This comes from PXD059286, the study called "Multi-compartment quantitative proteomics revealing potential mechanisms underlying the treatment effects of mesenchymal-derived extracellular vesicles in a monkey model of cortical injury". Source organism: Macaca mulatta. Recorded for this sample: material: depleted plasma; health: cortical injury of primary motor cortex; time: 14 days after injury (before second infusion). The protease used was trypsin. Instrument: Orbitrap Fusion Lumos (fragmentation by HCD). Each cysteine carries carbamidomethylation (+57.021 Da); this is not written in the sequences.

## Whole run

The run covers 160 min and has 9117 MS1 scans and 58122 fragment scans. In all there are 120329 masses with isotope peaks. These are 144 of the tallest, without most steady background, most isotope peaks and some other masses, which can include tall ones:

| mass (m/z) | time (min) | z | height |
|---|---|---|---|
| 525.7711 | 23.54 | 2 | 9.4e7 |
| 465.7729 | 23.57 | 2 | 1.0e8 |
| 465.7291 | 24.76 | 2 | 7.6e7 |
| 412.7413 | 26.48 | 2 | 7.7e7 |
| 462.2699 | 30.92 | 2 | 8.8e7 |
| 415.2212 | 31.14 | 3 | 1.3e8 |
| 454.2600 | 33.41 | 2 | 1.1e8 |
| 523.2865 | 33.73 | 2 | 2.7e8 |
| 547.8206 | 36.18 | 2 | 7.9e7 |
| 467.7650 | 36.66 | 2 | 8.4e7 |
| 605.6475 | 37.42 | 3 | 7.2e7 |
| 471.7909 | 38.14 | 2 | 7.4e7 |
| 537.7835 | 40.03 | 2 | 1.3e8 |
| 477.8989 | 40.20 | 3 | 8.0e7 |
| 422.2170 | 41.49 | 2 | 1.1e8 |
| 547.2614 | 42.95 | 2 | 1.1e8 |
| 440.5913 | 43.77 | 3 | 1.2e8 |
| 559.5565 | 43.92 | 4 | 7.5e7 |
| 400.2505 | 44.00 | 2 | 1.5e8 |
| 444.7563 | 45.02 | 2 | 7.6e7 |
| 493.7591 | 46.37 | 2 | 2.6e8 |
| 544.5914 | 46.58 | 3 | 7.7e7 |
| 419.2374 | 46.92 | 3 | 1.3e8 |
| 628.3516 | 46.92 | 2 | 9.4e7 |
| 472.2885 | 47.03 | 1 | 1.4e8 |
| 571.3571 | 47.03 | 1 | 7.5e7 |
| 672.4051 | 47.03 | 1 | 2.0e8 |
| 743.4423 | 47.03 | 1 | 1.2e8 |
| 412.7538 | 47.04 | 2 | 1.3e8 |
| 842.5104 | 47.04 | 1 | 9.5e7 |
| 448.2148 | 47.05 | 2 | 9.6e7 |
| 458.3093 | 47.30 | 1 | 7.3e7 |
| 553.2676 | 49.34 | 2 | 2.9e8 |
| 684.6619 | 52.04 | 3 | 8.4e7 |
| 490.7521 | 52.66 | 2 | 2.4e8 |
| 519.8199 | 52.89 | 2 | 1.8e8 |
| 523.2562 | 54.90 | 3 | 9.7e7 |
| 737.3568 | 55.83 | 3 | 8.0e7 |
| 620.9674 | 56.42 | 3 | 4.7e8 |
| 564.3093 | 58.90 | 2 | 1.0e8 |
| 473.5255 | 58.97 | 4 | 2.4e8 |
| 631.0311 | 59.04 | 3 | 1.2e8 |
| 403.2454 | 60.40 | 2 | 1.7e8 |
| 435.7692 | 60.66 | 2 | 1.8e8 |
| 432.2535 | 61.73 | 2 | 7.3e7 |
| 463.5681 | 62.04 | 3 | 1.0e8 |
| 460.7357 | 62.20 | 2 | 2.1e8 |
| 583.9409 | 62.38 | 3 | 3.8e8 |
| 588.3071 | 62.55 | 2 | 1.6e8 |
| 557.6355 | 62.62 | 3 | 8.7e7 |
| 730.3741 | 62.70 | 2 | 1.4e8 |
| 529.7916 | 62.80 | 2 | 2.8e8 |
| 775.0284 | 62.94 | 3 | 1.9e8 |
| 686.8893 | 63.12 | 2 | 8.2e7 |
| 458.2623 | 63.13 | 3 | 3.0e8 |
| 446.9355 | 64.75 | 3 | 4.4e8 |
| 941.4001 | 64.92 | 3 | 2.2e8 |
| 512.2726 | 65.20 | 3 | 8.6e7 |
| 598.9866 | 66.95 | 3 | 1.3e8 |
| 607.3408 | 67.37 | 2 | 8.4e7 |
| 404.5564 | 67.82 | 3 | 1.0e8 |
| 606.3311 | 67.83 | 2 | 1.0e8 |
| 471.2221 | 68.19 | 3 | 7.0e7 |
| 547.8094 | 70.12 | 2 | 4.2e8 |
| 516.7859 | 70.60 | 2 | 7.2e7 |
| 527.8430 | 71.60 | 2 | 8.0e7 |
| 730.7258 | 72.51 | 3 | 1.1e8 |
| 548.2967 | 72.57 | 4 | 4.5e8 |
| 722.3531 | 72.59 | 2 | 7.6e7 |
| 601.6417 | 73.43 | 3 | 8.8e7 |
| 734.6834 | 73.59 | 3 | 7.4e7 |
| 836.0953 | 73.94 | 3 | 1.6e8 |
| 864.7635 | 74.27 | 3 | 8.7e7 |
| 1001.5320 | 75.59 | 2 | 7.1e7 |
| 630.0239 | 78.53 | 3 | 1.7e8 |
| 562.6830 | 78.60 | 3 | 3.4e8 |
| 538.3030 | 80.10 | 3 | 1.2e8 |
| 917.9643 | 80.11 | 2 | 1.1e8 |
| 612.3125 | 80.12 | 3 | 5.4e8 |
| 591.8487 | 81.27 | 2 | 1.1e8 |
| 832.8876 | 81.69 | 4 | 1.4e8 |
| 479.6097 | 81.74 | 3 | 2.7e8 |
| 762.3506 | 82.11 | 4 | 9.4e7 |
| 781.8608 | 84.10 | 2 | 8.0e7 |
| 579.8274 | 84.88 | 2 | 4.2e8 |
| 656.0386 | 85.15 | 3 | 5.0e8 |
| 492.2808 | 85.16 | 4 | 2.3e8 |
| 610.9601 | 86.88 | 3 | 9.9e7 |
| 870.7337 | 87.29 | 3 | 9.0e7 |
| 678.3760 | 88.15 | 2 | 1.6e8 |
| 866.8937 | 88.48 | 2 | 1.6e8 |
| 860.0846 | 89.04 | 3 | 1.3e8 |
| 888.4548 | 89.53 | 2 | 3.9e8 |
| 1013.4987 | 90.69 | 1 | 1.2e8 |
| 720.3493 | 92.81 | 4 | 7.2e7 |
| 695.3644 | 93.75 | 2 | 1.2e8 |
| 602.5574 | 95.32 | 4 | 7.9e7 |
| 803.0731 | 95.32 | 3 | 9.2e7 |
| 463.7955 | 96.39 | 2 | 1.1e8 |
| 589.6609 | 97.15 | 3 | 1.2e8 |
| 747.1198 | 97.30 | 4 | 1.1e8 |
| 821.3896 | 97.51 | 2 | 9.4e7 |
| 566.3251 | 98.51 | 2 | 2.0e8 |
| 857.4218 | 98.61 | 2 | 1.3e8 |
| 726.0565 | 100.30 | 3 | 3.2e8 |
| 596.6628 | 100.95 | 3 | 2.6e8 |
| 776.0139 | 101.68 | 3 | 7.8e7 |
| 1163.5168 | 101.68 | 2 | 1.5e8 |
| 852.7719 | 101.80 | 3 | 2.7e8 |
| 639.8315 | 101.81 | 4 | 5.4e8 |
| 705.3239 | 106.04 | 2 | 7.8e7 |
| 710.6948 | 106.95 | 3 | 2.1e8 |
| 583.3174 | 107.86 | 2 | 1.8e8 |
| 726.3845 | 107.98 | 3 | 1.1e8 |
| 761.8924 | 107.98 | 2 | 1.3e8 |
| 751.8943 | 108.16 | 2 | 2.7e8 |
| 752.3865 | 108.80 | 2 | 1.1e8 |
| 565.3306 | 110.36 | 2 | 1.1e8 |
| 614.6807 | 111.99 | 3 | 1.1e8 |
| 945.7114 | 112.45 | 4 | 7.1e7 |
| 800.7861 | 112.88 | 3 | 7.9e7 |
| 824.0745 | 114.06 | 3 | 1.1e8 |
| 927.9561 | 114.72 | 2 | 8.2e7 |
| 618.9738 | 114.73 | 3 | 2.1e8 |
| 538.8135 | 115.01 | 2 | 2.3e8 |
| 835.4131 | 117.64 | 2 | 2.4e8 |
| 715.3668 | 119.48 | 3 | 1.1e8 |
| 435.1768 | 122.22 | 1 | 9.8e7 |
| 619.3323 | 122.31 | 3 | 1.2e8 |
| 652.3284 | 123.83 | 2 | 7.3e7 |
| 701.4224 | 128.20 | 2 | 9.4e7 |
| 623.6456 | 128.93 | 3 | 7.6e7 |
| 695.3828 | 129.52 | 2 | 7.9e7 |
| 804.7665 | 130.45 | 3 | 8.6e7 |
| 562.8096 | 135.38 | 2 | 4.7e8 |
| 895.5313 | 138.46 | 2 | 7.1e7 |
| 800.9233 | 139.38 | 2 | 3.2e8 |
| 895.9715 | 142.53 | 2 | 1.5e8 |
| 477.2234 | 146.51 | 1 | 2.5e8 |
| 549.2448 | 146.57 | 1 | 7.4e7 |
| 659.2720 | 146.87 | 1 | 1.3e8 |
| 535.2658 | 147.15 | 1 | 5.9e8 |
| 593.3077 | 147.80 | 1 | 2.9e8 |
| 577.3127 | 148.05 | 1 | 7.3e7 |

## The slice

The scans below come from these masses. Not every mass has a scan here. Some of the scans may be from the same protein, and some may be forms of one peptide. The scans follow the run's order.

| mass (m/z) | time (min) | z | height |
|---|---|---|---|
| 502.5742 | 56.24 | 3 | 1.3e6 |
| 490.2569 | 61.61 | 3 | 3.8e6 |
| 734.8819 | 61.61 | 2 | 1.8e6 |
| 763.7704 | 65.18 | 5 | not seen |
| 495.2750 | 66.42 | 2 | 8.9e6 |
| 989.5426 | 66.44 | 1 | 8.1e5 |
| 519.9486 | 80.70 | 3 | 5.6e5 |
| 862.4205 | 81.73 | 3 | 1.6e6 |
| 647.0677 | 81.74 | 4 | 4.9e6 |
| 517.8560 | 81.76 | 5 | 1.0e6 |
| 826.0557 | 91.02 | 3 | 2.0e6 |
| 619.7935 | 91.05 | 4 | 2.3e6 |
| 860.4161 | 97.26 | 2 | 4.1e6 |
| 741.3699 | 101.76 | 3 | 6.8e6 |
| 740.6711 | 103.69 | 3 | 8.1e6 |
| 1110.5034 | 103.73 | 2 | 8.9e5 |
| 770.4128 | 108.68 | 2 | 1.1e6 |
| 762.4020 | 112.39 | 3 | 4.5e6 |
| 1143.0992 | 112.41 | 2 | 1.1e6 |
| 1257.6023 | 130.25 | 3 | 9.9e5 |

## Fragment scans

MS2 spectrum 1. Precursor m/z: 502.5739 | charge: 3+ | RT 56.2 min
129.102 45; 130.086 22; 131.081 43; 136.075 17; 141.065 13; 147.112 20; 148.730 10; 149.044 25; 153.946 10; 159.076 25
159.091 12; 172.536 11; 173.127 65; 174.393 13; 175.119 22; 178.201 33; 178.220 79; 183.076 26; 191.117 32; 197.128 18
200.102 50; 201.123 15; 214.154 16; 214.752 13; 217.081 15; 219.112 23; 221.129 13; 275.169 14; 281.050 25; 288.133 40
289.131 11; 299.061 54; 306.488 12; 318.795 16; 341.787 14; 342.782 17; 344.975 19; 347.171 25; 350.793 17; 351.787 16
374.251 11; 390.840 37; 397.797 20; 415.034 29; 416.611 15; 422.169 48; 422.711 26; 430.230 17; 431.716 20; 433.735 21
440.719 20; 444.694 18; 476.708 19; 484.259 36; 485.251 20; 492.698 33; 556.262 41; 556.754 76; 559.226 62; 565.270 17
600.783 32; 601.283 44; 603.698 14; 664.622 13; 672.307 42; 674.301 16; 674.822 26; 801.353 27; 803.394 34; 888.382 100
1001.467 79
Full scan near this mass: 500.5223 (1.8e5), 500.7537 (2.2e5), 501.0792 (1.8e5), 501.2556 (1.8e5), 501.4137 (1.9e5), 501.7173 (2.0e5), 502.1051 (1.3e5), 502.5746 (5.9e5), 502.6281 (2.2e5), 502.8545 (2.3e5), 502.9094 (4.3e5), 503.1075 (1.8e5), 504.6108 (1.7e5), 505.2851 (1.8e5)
Sequence: GTFAQLSELHCDK
Estimated probability: 99%
Protein: Hemoglobin subunit beta (HBB, P02026) (or a close relative)
Assigned peaks:
129.102: y1-18
130.086: y1-17
131.081: a2
141.065: b2-18
147.112: y1
159.076: b2
288.133: b3-18
347.171: internal FAQ
422.169: y3
444.694: y7(2+)
556.262: y9-18(2+)
556.754: y9-17(2+)
559.226: y4
565.270: y9(2+)
600.783: y10(2+)
601.283: y10(2+) 13C
672.307: y5
801.353: y6
888.382: y7
1001.467: y8

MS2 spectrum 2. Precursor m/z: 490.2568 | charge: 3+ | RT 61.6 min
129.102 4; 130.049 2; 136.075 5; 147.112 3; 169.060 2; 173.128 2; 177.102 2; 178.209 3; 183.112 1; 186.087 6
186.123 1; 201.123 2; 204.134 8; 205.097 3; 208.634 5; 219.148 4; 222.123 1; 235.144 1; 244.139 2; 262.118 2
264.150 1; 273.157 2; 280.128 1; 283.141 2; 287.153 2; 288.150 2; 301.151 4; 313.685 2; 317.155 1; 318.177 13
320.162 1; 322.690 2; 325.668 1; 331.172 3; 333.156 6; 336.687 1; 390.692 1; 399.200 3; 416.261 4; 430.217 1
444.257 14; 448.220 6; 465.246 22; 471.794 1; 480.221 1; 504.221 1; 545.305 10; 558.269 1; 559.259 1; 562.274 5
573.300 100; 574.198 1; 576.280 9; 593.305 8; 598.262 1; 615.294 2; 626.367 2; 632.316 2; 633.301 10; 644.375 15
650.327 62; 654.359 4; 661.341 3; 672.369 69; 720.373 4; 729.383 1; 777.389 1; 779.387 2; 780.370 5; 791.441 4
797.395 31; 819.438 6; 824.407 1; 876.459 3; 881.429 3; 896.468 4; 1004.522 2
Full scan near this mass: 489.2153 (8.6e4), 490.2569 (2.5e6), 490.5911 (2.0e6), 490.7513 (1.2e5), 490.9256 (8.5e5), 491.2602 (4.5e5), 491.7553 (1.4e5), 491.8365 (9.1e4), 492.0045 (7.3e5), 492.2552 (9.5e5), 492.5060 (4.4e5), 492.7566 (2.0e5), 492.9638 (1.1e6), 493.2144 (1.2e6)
Sequence: SRSIEVFGQFNGK
Estimated probability: 99%
Protein: Complement component C9 (C9, F7GRY2)
Assigned peaks:
129.102: y1-18
147.112: y1
173.128: internal SI-28
177.102: internal FG-28
183.112: internal SI-18
186.087: internal GQ
186.123: y2-18
201.123: internal SI
204.134: y2
205.097: internal FG
244.139: b2
262.118: internal FN
287.153: b5(2+)
301.151: y3-17
317.155: y6-17(2+)
318.177: y3
325.668: y6(2+)
331.172: b3
333.156: internal FGQ
336.687: b6(2+)
390.692: y7-17(2+)
399.200: y7(2+)
416.261: a4
430.217: b8-17(2+)
444.257: b4
448.220: y4-17
465.246: y4
480.221: internal FGQF
545.305: a5
573.300: b5
576.280: y5-17
593.305: y5
633.301: y6-17
644.375: a6
650.327: y6
654.359: b6-18
672.369: b6
780.370: y7-17
791.441: a7
797.395: y7
819.438: b7
876.459: b8
896.468: y8
1004.522: b9
Probably co-isolated: VGYVSGWGR [z=2] - b3 320.162, y5 562.274, y6 661.341, y7 824.407, y8 881.429

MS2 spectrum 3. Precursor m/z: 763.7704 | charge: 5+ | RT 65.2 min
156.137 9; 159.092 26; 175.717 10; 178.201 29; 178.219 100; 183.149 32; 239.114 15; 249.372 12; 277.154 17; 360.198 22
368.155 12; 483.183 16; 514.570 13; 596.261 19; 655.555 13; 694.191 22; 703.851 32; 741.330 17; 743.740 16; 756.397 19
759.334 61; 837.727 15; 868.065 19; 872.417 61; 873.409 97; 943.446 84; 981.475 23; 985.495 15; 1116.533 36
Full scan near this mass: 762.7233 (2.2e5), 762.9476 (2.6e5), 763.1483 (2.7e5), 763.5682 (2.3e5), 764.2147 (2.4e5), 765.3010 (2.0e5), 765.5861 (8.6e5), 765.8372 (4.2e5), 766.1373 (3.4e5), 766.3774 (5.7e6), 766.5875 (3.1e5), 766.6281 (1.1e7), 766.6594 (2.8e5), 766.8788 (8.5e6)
Sequence: THEDLYIIPIPNCDRNGNFHPKQCHPALDGQR picked at isotope +2
Estimated probability: 85%
Protein: Insulin-like growth factor-binding protein 4 (IGFBP4, F7HF07)
Assigned peaks:
239.114: b2
277.154: internal LY
360.198: y3
368.155: b3
483.183: b4
596.261: b5
703.851: y12(2+)
756.397: y7
759.334: b6
872.417: b7
873.409: y22(3+)
943.446: y24(3+)
985.495: b8

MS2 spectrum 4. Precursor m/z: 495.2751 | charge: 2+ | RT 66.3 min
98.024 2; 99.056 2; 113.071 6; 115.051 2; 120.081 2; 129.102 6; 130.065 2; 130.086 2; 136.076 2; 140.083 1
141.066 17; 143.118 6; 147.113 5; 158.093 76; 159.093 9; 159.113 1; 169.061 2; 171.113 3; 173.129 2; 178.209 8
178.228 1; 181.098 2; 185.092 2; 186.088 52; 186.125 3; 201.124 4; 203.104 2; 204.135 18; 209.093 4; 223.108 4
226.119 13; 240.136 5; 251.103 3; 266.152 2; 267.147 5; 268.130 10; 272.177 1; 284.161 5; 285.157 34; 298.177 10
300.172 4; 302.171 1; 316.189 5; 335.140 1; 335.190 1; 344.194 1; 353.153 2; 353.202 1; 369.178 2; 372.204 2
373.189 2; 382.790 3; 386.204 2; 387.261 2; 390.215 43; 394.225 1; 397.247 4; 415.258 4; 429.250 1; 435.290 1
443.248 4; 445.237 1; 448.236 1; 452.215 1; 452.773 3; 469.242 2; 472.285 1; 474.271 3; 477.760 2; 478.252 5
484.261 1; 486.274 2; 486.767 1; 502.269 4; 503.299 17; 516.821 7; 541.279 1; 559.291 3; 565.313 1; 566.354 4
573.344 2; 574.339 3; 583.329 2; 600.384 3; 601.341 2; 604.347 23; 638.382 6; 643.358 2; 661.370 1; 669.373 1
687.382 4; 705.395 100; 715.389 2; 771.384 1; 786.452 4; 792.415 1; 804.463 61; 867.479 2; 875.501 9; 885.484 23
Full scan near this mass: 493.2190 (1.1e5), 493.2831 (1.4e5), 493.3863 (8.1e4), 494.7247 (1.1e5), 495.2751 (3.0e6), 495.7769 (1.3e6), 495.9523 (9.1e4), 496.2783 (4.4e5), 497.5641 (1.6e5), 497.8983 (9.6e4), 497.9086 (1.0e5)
Sequence: NAVTTLWGK
Estimated probability: 99%
Protein: Hemoglobin subunit beta (HBB, P02026) (or a close relative)
Assigned peaks:
129.102: y1-18
130.086: y1-17
143.118: internal AV-28
147.113: y1
158.093: a2
159.093: immonium W
169.061: b2-17
171.113: internal AV
173.129: internal VT-28
185.092: internal TT-18
186.088: b2
186.125: y2-18
201.124: internal VT
203.104: internal TT
204.135: y2
267.147: b3-18
268.130: b3-17
272.177: internal LW-28
284.161: internal VTT-18
285.157: b3
298.177: internal TTL-18
300.172: internal LW
302.171: internal VTT
316.189: internal TTL
344.194: y6-18(2+)
353.202: y6(2+)
369.178: b4-17
372.204: y3-18
373.189: y3-17
386.204: b4
390.215: y3
394.225: y7-17(2+)
415.258: internal VTTL
429.250: y8-18(2+)
469.242: b5-18
486.274: precursor-18(2+)
486.767: precursor-17(2+)
502.269: internal TTLW
503.299: y4
604.347: y5
687.382: y6-18
705.395: y6
786.452: y7-18
804.463: y7
875.501: y8

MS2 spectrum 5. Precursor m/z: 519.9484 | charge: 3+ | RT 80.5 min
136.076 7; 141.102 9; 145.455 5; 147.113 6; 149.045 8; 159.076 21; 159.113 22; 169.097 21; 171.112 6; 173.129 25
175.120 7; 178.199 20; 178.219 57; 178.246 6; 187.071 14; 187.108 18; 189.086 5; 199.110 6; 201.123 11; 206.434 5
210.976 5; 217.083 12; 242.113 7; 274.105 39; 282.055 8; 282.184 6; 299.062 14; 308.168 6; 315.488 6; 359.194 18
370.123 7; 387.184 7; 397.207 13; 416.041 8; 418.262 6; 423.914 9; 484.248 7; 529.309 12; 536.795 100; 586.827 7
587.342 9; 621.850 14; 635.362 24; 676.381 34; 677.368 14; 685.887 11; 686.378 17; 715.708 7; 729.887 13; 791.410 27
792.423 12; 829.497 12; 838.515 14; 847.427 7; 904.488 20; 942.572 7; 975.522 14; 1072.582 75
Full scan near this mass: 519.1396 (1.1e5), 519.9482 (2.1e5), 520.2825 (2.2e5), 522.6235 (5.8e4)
Sequence: VSEGLPALDFPREK
Estimated probability: 99%
Protein: Complement component C9 (C9, F7GRY2)
Assigned peaks:
147.113: y1
159.076: internal EG-28
159.113: a2
169.097: b2-18
171.112: internal GL
187.071: internal EG
187.108: b2
189.086: internal SE-28
217.083: internal SE
274.105: internal SEG
282.184: internal LPA
397.207: internal EGLP
529.309: y4
536.795: y9(2+)
621.850: y11(2+)
676.381: y5
677.368: y12-18(2+)
686.378: y12(2+)
729.887: y13(2+)
791.410: y6
904.488: y7
975.522: y8
1072.582: y9

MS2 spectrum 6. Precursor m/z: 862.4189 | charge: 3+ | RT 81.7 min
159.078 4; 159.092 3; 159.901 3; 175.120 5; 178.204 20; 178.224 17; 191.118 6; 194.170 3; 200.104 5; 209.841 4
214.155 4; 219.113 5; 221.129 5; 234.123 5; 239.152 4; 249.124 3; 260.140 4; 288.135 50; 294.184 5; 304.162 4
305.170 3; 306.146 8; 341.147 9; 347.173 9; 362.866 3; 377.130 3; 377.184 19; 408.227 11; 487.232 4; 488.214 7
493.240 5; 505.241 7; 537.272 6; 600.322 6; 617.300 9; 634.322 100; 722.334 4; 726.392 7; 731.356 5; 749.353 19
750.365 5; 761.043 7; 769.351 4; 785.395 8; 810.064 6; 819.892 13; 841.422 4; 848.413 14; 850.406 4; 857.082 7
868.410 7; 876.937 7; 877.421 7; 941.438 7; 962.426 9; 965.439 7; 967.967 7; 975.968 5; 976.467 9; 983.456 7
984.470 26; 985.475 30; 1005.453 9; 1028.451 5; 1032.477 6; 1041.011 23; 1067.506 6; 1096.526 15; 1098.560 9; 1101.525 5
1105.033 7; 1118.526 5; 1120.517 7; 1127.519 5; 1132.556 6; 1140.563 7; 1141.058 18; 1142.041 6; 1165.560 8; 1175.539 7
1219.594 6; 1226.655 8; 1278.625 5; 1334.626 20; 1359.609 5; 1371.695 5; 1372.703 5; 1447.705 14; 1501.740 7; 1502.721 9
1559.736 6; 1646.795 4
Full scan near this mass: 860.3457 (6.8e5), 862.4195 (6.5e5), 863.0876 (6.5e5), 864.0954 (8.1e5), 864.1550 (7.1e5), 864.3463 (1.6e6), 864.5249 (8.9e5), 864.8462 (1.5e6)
Compared with scan 1, this peptide measures about 1079.53 Da heavier. Recurring here: scan 1's b2. Moved by the same mass, divided by the ion's charge: that scan's y1 to 1226.655 (y10 here), y7(2+) to 984.470 (y16(2+) here), y9(2+) to 1105.033 (y18(2+) here), y10(2+) to 1140.563 (y19(2+) here).
Sequence: GTFAQLSELHCDKLHVDPENFK
Estimated probability: 99%
Protein: Hemoglobin subunit beta (HBB, P02026) (or a close relative)
Assigned peaks:
159.078: b2
191.118: internal FA-28
200.104: internal AQ
219.113: internal FA
221.129: internal TF-28
249.124: internal TF
288.135: b3-18
294.184: y2
306.146: b3
341.147: internal PEN
347.173: internal FAQ
377.184: b4
408.227: y3
487.232: b5-18
488.214: b5-17
493.240: y8(2+)
505.241: b5
537.272: y4
600.322: b6-18
617.300: y5-17
634.322: y5
749.353: y6
819.892: y13(2+)
848.413: y7
967.967: b17-17(2+)
975.968: y16-17(2+)
976.467: b17(2+)
984.470: y16(2+)
985.475: y8
1041.011: y17(2+)
1067.506: b10-17
1096.526: y18-17(2+)
1098.560: y9
1105.033: y18(2+)
1140.563: y19(2+)
1141.058: y19(2+) 13C
1226.655: y10
1359.609: b12
1501.740: y12

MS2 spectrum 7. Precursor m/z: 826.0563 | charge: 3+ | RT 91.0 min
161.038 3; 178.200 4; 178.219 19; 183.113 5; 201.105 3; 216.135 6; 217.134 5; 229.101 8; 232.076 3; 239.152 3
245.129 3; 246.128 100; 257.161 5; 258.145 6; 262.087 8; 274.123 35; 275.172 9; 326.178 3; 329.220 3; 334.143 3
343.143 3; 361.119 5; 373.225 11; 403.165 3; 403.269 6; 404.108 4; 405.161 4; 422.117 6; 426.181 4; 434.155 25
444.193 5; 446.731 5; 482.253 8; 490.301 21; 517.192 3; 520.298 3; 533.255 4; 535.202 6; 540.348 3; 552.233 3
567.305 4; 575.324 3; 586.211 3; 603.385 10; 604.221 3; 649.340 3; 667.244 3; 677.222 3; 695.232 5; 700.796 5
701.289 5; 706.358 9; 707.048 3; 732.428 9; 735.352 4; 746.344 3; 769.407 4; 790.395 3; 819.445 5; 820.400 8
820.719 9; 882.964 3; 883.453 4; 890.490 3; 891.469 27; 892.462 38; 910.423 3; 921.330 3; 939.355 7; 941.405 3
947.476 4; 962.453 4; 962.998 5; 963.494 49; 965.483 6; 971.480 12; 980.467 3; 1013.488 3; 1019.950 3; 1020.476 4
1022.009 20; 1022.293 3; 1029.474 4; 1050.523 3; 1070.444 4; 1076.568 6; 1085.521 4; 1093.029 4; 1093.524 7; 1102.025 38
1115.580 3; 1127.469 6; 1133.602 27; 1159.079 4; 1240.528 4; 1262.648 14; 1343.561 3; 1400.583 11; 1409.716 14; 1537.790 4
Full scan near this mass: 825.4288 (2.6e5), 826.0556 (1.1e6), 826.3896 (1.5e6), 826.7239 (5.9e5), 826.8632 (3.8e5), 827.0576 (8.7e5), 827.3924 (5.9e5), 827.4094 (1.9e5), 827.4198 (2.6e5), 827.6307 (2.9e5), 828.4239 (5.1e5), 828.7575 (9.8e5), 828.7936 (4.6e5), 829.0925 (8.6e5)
Sequence: CLCTCPFKFEGIACEISKQK
Estimated probability: 99%
Protein: Complement component C9 (C9, F7GRY2)
Assigned peaks:
216.135: internal SK
217.134: internal PF-28
232.076: internal AC
245.129: internal PF
246.128: a2
257.161: y2-18
258.145: y2-17
262.087: internal CT
274.123: b2
275.172: y2
329.220: internal ISK
334.143: internal FEG
361.119: internal ACE
373.225: internal PFK
403.165: internal CEI
403.269: y3
404.108: internal CTC-18
405.161: internal CPF
422.117: internal CTC
434.155: b3
446.731: y7(2+)
482.253: y8(2+)
490.301: y4
517.192: b4-18
520.298: internal PFKF
533.255: internal CPFK
535.202: b4
567.305: y10(2+)
603.385: y5
649.340: internal PFKFE
677.222: b5-18
695.232: b5
700.796: b11(2+)
706.358: internal PFKFEG
732.428: y6
769.407: y13(2+)
882.964: y15-17(2+)
891.469: y15(2+)
892.462: y7
939.355: b7
963.494: y8
971.480: y16(2+)
1013.488: y17-17(2+)
1022.009: y17(2+)
1093.029: y18-18(2+)
1093.524: y18-18(2+) 13C
1102.025: y18(2+)
1133.602: y10
1262.648: y11
1343.561: b10
1400.583: b11
1409.716: y12

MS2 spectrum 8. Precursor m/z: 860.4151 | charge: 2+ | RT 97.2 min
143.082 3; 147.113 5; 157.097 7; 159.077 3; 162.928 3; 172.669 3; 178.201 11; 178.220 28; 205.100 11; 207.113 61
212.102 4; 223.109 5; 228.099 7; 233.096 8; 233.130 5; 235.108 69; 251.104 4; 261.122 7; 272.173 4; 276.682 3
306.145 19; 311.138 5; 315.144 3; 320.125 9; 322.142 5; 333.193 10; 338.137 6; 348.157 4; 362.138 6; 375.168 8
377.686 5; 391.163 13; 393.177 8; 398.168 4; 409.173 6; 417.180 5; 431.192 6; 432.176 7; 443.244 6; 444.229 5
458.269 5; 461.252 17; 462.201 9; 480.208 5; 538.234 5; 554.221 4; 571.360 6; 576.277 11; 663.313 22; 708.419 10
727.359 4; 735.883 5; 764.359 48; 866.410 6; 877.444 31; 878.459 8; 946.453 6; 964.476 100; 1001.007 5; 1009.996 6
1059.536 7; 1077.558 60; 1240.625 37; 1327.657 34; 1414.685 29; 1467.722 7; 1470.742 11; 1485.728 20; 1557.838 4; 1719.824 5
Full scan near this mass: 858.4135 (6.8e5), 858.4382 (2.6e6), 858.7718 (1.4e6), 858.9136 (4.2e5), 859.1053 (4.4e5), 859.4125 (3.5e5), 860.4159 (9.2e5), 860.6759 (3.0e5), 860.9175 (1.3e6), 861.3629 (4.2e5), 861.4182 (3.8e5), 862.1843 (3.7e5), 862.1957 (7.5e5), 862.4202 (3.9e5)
Sequence: YAASSYLSLTSDQWK
Estimated probability: 99%
Protein: Ig-like domain-containing protein (F7DKI0)
Assigned peaks:
143.082: internal AA
147.113: y1
159.077: internal AS
207.113: a2
223.109: internal SY-28
235.108: b2
251.104: internal SY
306.145: b3
315.144: internal QW
320.125: internal SSY-18
333.193: y2
338.137: internal SSY
375.168: b4-18
393.177: b4
409.173: internal ASSY
432.176: internal TSDQ
443.244: y3-18
444.229: y3-17
461.252: y3
462.201: b5-18
480.208: b5
576.277: y4
663.313: y5
764.359: y6
877.444: y7
964.476: y8
1077.558: y9
1240.625: y10
1327.657: y11
1414.685: y12
1467.722: y13-18
1485.728: y13
1719.824: precursor
Probably co-isolated: TMEAQPYSTVGNSNNYLHLSVPR [z=3] - b2 233.096, y2 272.173, b3 362.138, y5 571.360, y6 708.419, y13 1470.742

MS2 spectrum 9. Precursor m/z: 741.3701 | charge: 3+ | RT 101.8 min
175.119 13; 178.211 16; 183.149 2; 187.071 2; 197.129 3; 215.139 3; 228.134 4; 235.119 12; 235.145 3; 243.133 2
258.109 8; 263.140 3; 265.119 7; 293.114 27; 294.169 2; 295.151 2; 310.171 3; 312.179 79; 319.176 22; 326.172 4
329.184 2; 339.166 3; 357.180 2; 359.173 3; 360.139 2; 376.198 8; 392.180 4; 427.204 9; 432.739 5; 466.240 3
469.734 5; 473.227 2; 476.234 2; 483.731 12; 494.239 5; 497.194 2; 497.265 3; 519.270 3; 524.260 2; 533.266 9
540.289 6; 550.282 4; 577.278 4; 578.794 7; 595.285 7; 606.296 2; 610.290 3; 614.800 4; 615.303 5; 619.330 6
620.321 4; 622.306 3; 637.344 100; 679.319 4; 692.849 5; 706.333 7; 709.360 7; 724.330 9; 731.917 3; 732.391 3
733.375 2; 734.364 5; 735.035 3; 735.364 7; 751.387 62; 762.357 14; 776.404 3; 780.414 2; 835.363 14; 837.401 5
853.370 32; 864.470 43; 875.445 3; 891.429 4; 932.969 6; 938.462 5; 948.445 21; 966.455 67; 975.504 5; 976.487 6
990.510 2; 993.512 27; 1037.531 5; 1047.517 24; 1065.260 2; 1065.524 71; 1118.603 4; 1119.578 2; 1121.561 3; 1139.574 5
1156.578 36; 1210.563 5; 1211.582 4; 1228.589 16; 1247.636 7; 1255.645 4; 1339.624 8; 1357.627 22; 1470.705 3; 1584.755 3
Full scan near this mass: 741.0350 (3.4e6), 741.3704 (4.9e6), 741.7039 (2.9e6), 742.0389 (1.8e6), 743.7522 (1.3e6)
Sequence: no reliable match

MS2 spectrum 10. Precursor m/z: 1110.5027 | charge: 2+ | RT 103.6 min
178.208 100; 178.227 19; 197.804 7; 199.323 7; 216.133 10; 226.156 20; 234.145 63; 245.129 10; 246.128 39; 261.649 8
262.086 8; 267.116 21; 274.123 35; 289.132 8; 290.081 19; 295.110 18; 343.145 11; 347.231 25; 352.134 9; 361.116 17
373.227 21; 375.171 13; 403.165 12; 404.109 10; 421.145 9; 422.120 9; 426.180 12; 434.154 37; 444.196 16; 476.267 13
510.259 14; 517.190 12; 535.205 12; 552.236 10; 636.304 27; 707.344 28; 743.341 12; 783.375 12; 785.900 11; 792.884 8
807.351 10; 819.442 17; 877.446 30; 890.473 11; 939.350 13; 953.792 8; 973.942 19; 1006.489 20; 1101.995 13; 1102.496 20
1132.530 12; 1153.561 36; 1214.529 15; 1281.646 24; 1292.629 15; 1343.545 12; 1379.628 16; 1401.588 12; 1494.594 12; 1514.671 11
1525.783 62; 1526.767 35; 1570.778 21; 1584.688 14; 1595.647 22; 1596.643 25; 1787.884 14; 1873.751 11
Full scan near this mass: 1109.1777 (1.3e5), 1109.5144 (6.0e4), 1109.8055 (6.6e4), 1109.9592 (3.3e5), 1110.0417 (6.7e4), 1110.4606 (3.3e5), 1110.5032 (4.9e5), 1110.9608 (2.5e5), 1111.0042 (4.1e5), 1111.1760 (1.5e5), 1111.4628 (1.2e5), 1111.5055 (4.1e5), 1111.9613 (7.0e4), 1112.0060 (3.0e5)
Relative to scan 7, the neutral mass is about 256.16 Da lighter. The peaks in common include that scan's b2, b3, b4, b7 and b10. Moved by the same mass: scan 7's y4 to 234.145 (y2 here), y5 to 347.231 (y3 here), y6 to 476.267 (y4 here), y7 to 636.304 (y5 here), y8 to 707.344 (y6 here).
Sequence: CLCTCPFKFEGIACEISK
Estimated probability: 99%
Protein: Complement component C9 (C9, F7GRY2)
Assigned peaks:
216.133: y2-18
234.145: y2
245.129: internal PF
246.128: a2
262.086: internal CT
274.123: b2
290.081: internal CE
347.231: y3
361.116: internal ACE
373.227: internal PFK
375.171: internal LCT
403.165: internal CEI
404.109: internal CTC-18
422.120: internal CTC
434.154: b3
476.267: y4
517.190: b4-18
535.205: b4
636.304: y5
707.344: y6
877.446: y8
939.350: b7
973.942: y16(2+)
1006.489: y9
1101.995: precursor-17(2+)
1102.496: precursor-17(2+) 13C
1153.561: y10
1214.529: b9
1281.646: y11
1343.545: b10
1525.783: y13
1584.688: b13
1873.751: b15

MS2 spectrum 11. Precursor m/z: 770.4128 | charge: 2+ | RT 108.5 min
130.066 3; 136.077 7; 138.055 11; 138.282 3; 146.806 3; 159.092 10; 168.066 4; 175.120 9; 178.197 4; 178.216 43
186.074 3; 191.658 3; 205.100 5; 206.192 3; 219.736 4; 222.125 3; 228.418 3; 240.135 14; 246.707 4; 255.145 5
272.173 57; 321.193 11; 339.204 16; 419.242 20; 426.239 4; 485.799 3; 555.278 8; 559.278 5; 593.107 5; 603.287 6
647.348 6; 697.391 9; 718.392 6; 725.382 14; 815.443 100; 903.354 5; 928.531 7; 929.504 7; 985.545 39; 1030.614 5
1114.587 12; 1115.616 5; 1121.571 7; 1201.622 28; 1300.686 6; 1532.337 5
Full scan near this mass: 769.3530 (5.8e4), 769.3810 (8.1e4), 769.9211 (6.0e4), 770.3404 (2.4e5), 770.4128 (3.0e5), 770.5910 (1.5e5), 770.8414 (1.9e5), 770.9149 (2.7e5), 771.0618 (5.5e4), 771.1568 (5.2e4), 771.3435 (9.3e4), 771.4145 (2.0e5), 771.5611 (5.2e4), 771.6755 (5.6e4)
Sequence: [Gln->pyro-Glu]-QKVSEGLPALDFPR
Estimated probability: 99%
Protein: Complement component C9 (C9, F7GRY2)
Assigned peaks:
175.120: y1
222.125: b2-18
240.135: b2
255.145: y2-17
272.173: y2
321.193: b3-18
339.204: b3
419.242: y3
426.239: b4
555.278: b5
647.348: y5
697.391: a7
718.392: y6
725.382: b7
815.443: y7
928.531: y8
985.545: y9
1114.587: y10
1121.571: b11
1201.622: y11
1300.686: y12

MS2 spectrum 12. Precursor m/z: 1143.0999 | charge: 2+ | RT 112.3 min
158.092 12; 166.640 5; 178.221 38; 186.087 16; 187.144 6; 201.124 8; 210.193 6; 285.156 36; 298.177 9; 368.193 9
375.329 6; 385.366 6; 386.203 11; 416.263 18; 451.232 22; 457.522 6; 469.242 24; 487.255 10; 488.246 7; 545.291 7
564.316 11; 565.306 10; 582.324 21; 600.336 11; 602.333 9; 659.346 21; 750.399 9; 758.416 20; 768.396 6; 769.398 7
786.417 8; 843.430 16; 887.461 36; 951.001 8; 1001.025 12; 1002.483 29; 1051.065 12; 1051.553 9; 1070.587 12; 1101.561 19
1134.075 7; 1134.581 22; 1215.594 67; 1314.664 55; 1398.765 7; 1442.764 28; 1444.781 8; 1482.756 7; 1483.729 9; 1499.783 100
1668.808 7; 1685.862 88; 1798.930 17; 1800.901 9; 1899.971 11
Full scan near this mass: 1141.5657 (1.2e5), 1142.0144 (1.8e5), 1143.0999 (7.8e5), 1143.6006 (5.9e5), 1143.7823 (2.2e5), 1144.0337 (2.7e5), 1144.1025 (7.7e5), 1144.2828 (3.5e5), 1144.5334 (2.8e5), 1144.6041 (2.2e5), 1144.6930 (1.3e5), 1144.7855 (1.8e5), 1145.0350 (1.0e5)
Against scan 4, the neutral mass is about 1295.65 Da heavier. The peaks in common include scan 4's b2, b3 and b4. Shifted by that mass: scan 4's y1 to 1442.764 (y14 here), y2 to 1499.783 (y15 here), y3 to 1685.862 (y16 here), y4 to 1798.930 (y17 here), y5 to 1899.971 (y18 here).
Sequence: NAVTTLWGKVNVDEVGGEALGR
Estimated probability: 99%
Protein: Hemoglobin subunit beta (HBB, P02026) (or a close relative)
Assigned peaks:
158.092: a2
186.087: b2
201.124: internal VT
285.156: b3
368.193: b4-18
386.203: b4
416.263: y4
469.242: b5-18
487.255: b5
582.324: b6-18
600.336: b6
602.333: y6
659.346: y7
750.399: y15(2+)
758.416: y8
768.396: b7-18
769.398: b7-17
786.417: b7
843.430: b8
887.461: y9
1001.025: y19(2+)
1002.483: y10
1070.587: b10
1101.561: y11
1134.581: precursor-17(2+)
1215.594: y12
1314.664: y13
1442.764: y14
1482.756: y15-17
1499.783: y15
1685.862: y16
1798.930: y17
1899.971: y18

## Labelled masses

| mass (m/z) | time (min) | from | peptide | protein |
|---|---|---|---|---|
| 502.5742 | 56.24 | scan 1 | GTFAQLSELHCDK | HBB (or a close relative) |
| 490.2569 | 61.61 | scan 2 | SRSIEVFGQFNGK | Complement component C9 (F7GRY2) |
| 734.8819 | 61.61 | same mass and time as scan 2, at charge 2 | SRSIEVFGQFNGK | Complement component C9 (F7GRY2) |
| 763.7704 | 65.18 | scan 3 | THEDLYIIPIPNCDRNGNFHPKQCHPALDGQR picked at isotope +2 | IGFBP4 |
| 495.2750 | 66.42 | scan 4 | NAVTTLWGK | HBB (or a close relative) |
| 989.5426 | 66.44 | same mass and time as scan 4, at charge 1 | NAVTTLWGK | HBB (or a close relative) |
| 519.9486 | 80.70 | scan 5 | VSEGLPALDFPREK | Complement component C9 (F7GRY2) |
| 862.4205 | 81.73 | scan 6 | GTFAQLSELHCDKLHVDPENFK | HBB (or a close relative) |
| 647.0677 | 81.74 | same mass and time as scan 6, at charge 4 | GTFAQLSELHCDKLHVDPENFK | HBB (or a close relative) |
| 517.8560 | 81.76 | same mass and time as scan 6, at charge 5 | GTFAQLSELHCDKLHVDPENFK | HBB (or a close relative) |
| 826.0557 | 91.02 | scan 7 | CLCTCPFKFEGIACEISKQK | Complement component C9 (F7GRY2) |
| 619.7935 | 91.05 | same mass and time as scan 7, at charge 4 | CLCTCPFKFEGIACEISKQK | Complement component C9 (F7GRY2) |
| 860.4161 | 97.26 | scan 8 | YAASSYLSLTSDQWK | Ig-like domain-containing protein (F7DKI0) |
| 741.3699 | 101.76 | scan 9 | not assigned | - |
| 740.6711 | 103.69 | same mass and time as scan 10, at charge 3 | CLCTCPFKFEGIACEISK | Complement component C9 (F7GRY2) |
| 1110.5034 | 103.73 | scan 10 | CLCTCPFKFEGIACEISK | Complement component C9 (F7GRY2) |
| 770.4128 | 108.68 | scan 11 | [Gln->pyro-Glu]-QKVSEGLPALDFPR | Complement component C9 (F7GRY2) |
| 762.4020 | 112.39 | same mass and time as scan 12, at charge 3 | NAVTTLWGKVNVDEVGGEALGR | HBB (or a close relative) |
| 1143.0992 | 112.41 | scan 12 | NAVTTLWGKVNVDEVGGEALGR | HBB (or a close relative) |
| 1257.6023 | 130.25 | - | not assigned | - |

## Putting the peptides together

- Scans 1, 4, 6 and 12: 4 peptides of Hemoglobin subunit beta (HBB, P02026). These scans cover residues 9-30 and 83-104 of its 146 residues. 1 of the peptides could also come from a close relative.
- Scans 2, 5, 7, 10 and 11: 5 peptides of Complement component C9 (C9, F7GRY2). These scans cover residues 64-76 and 528-561 of its 561 residues.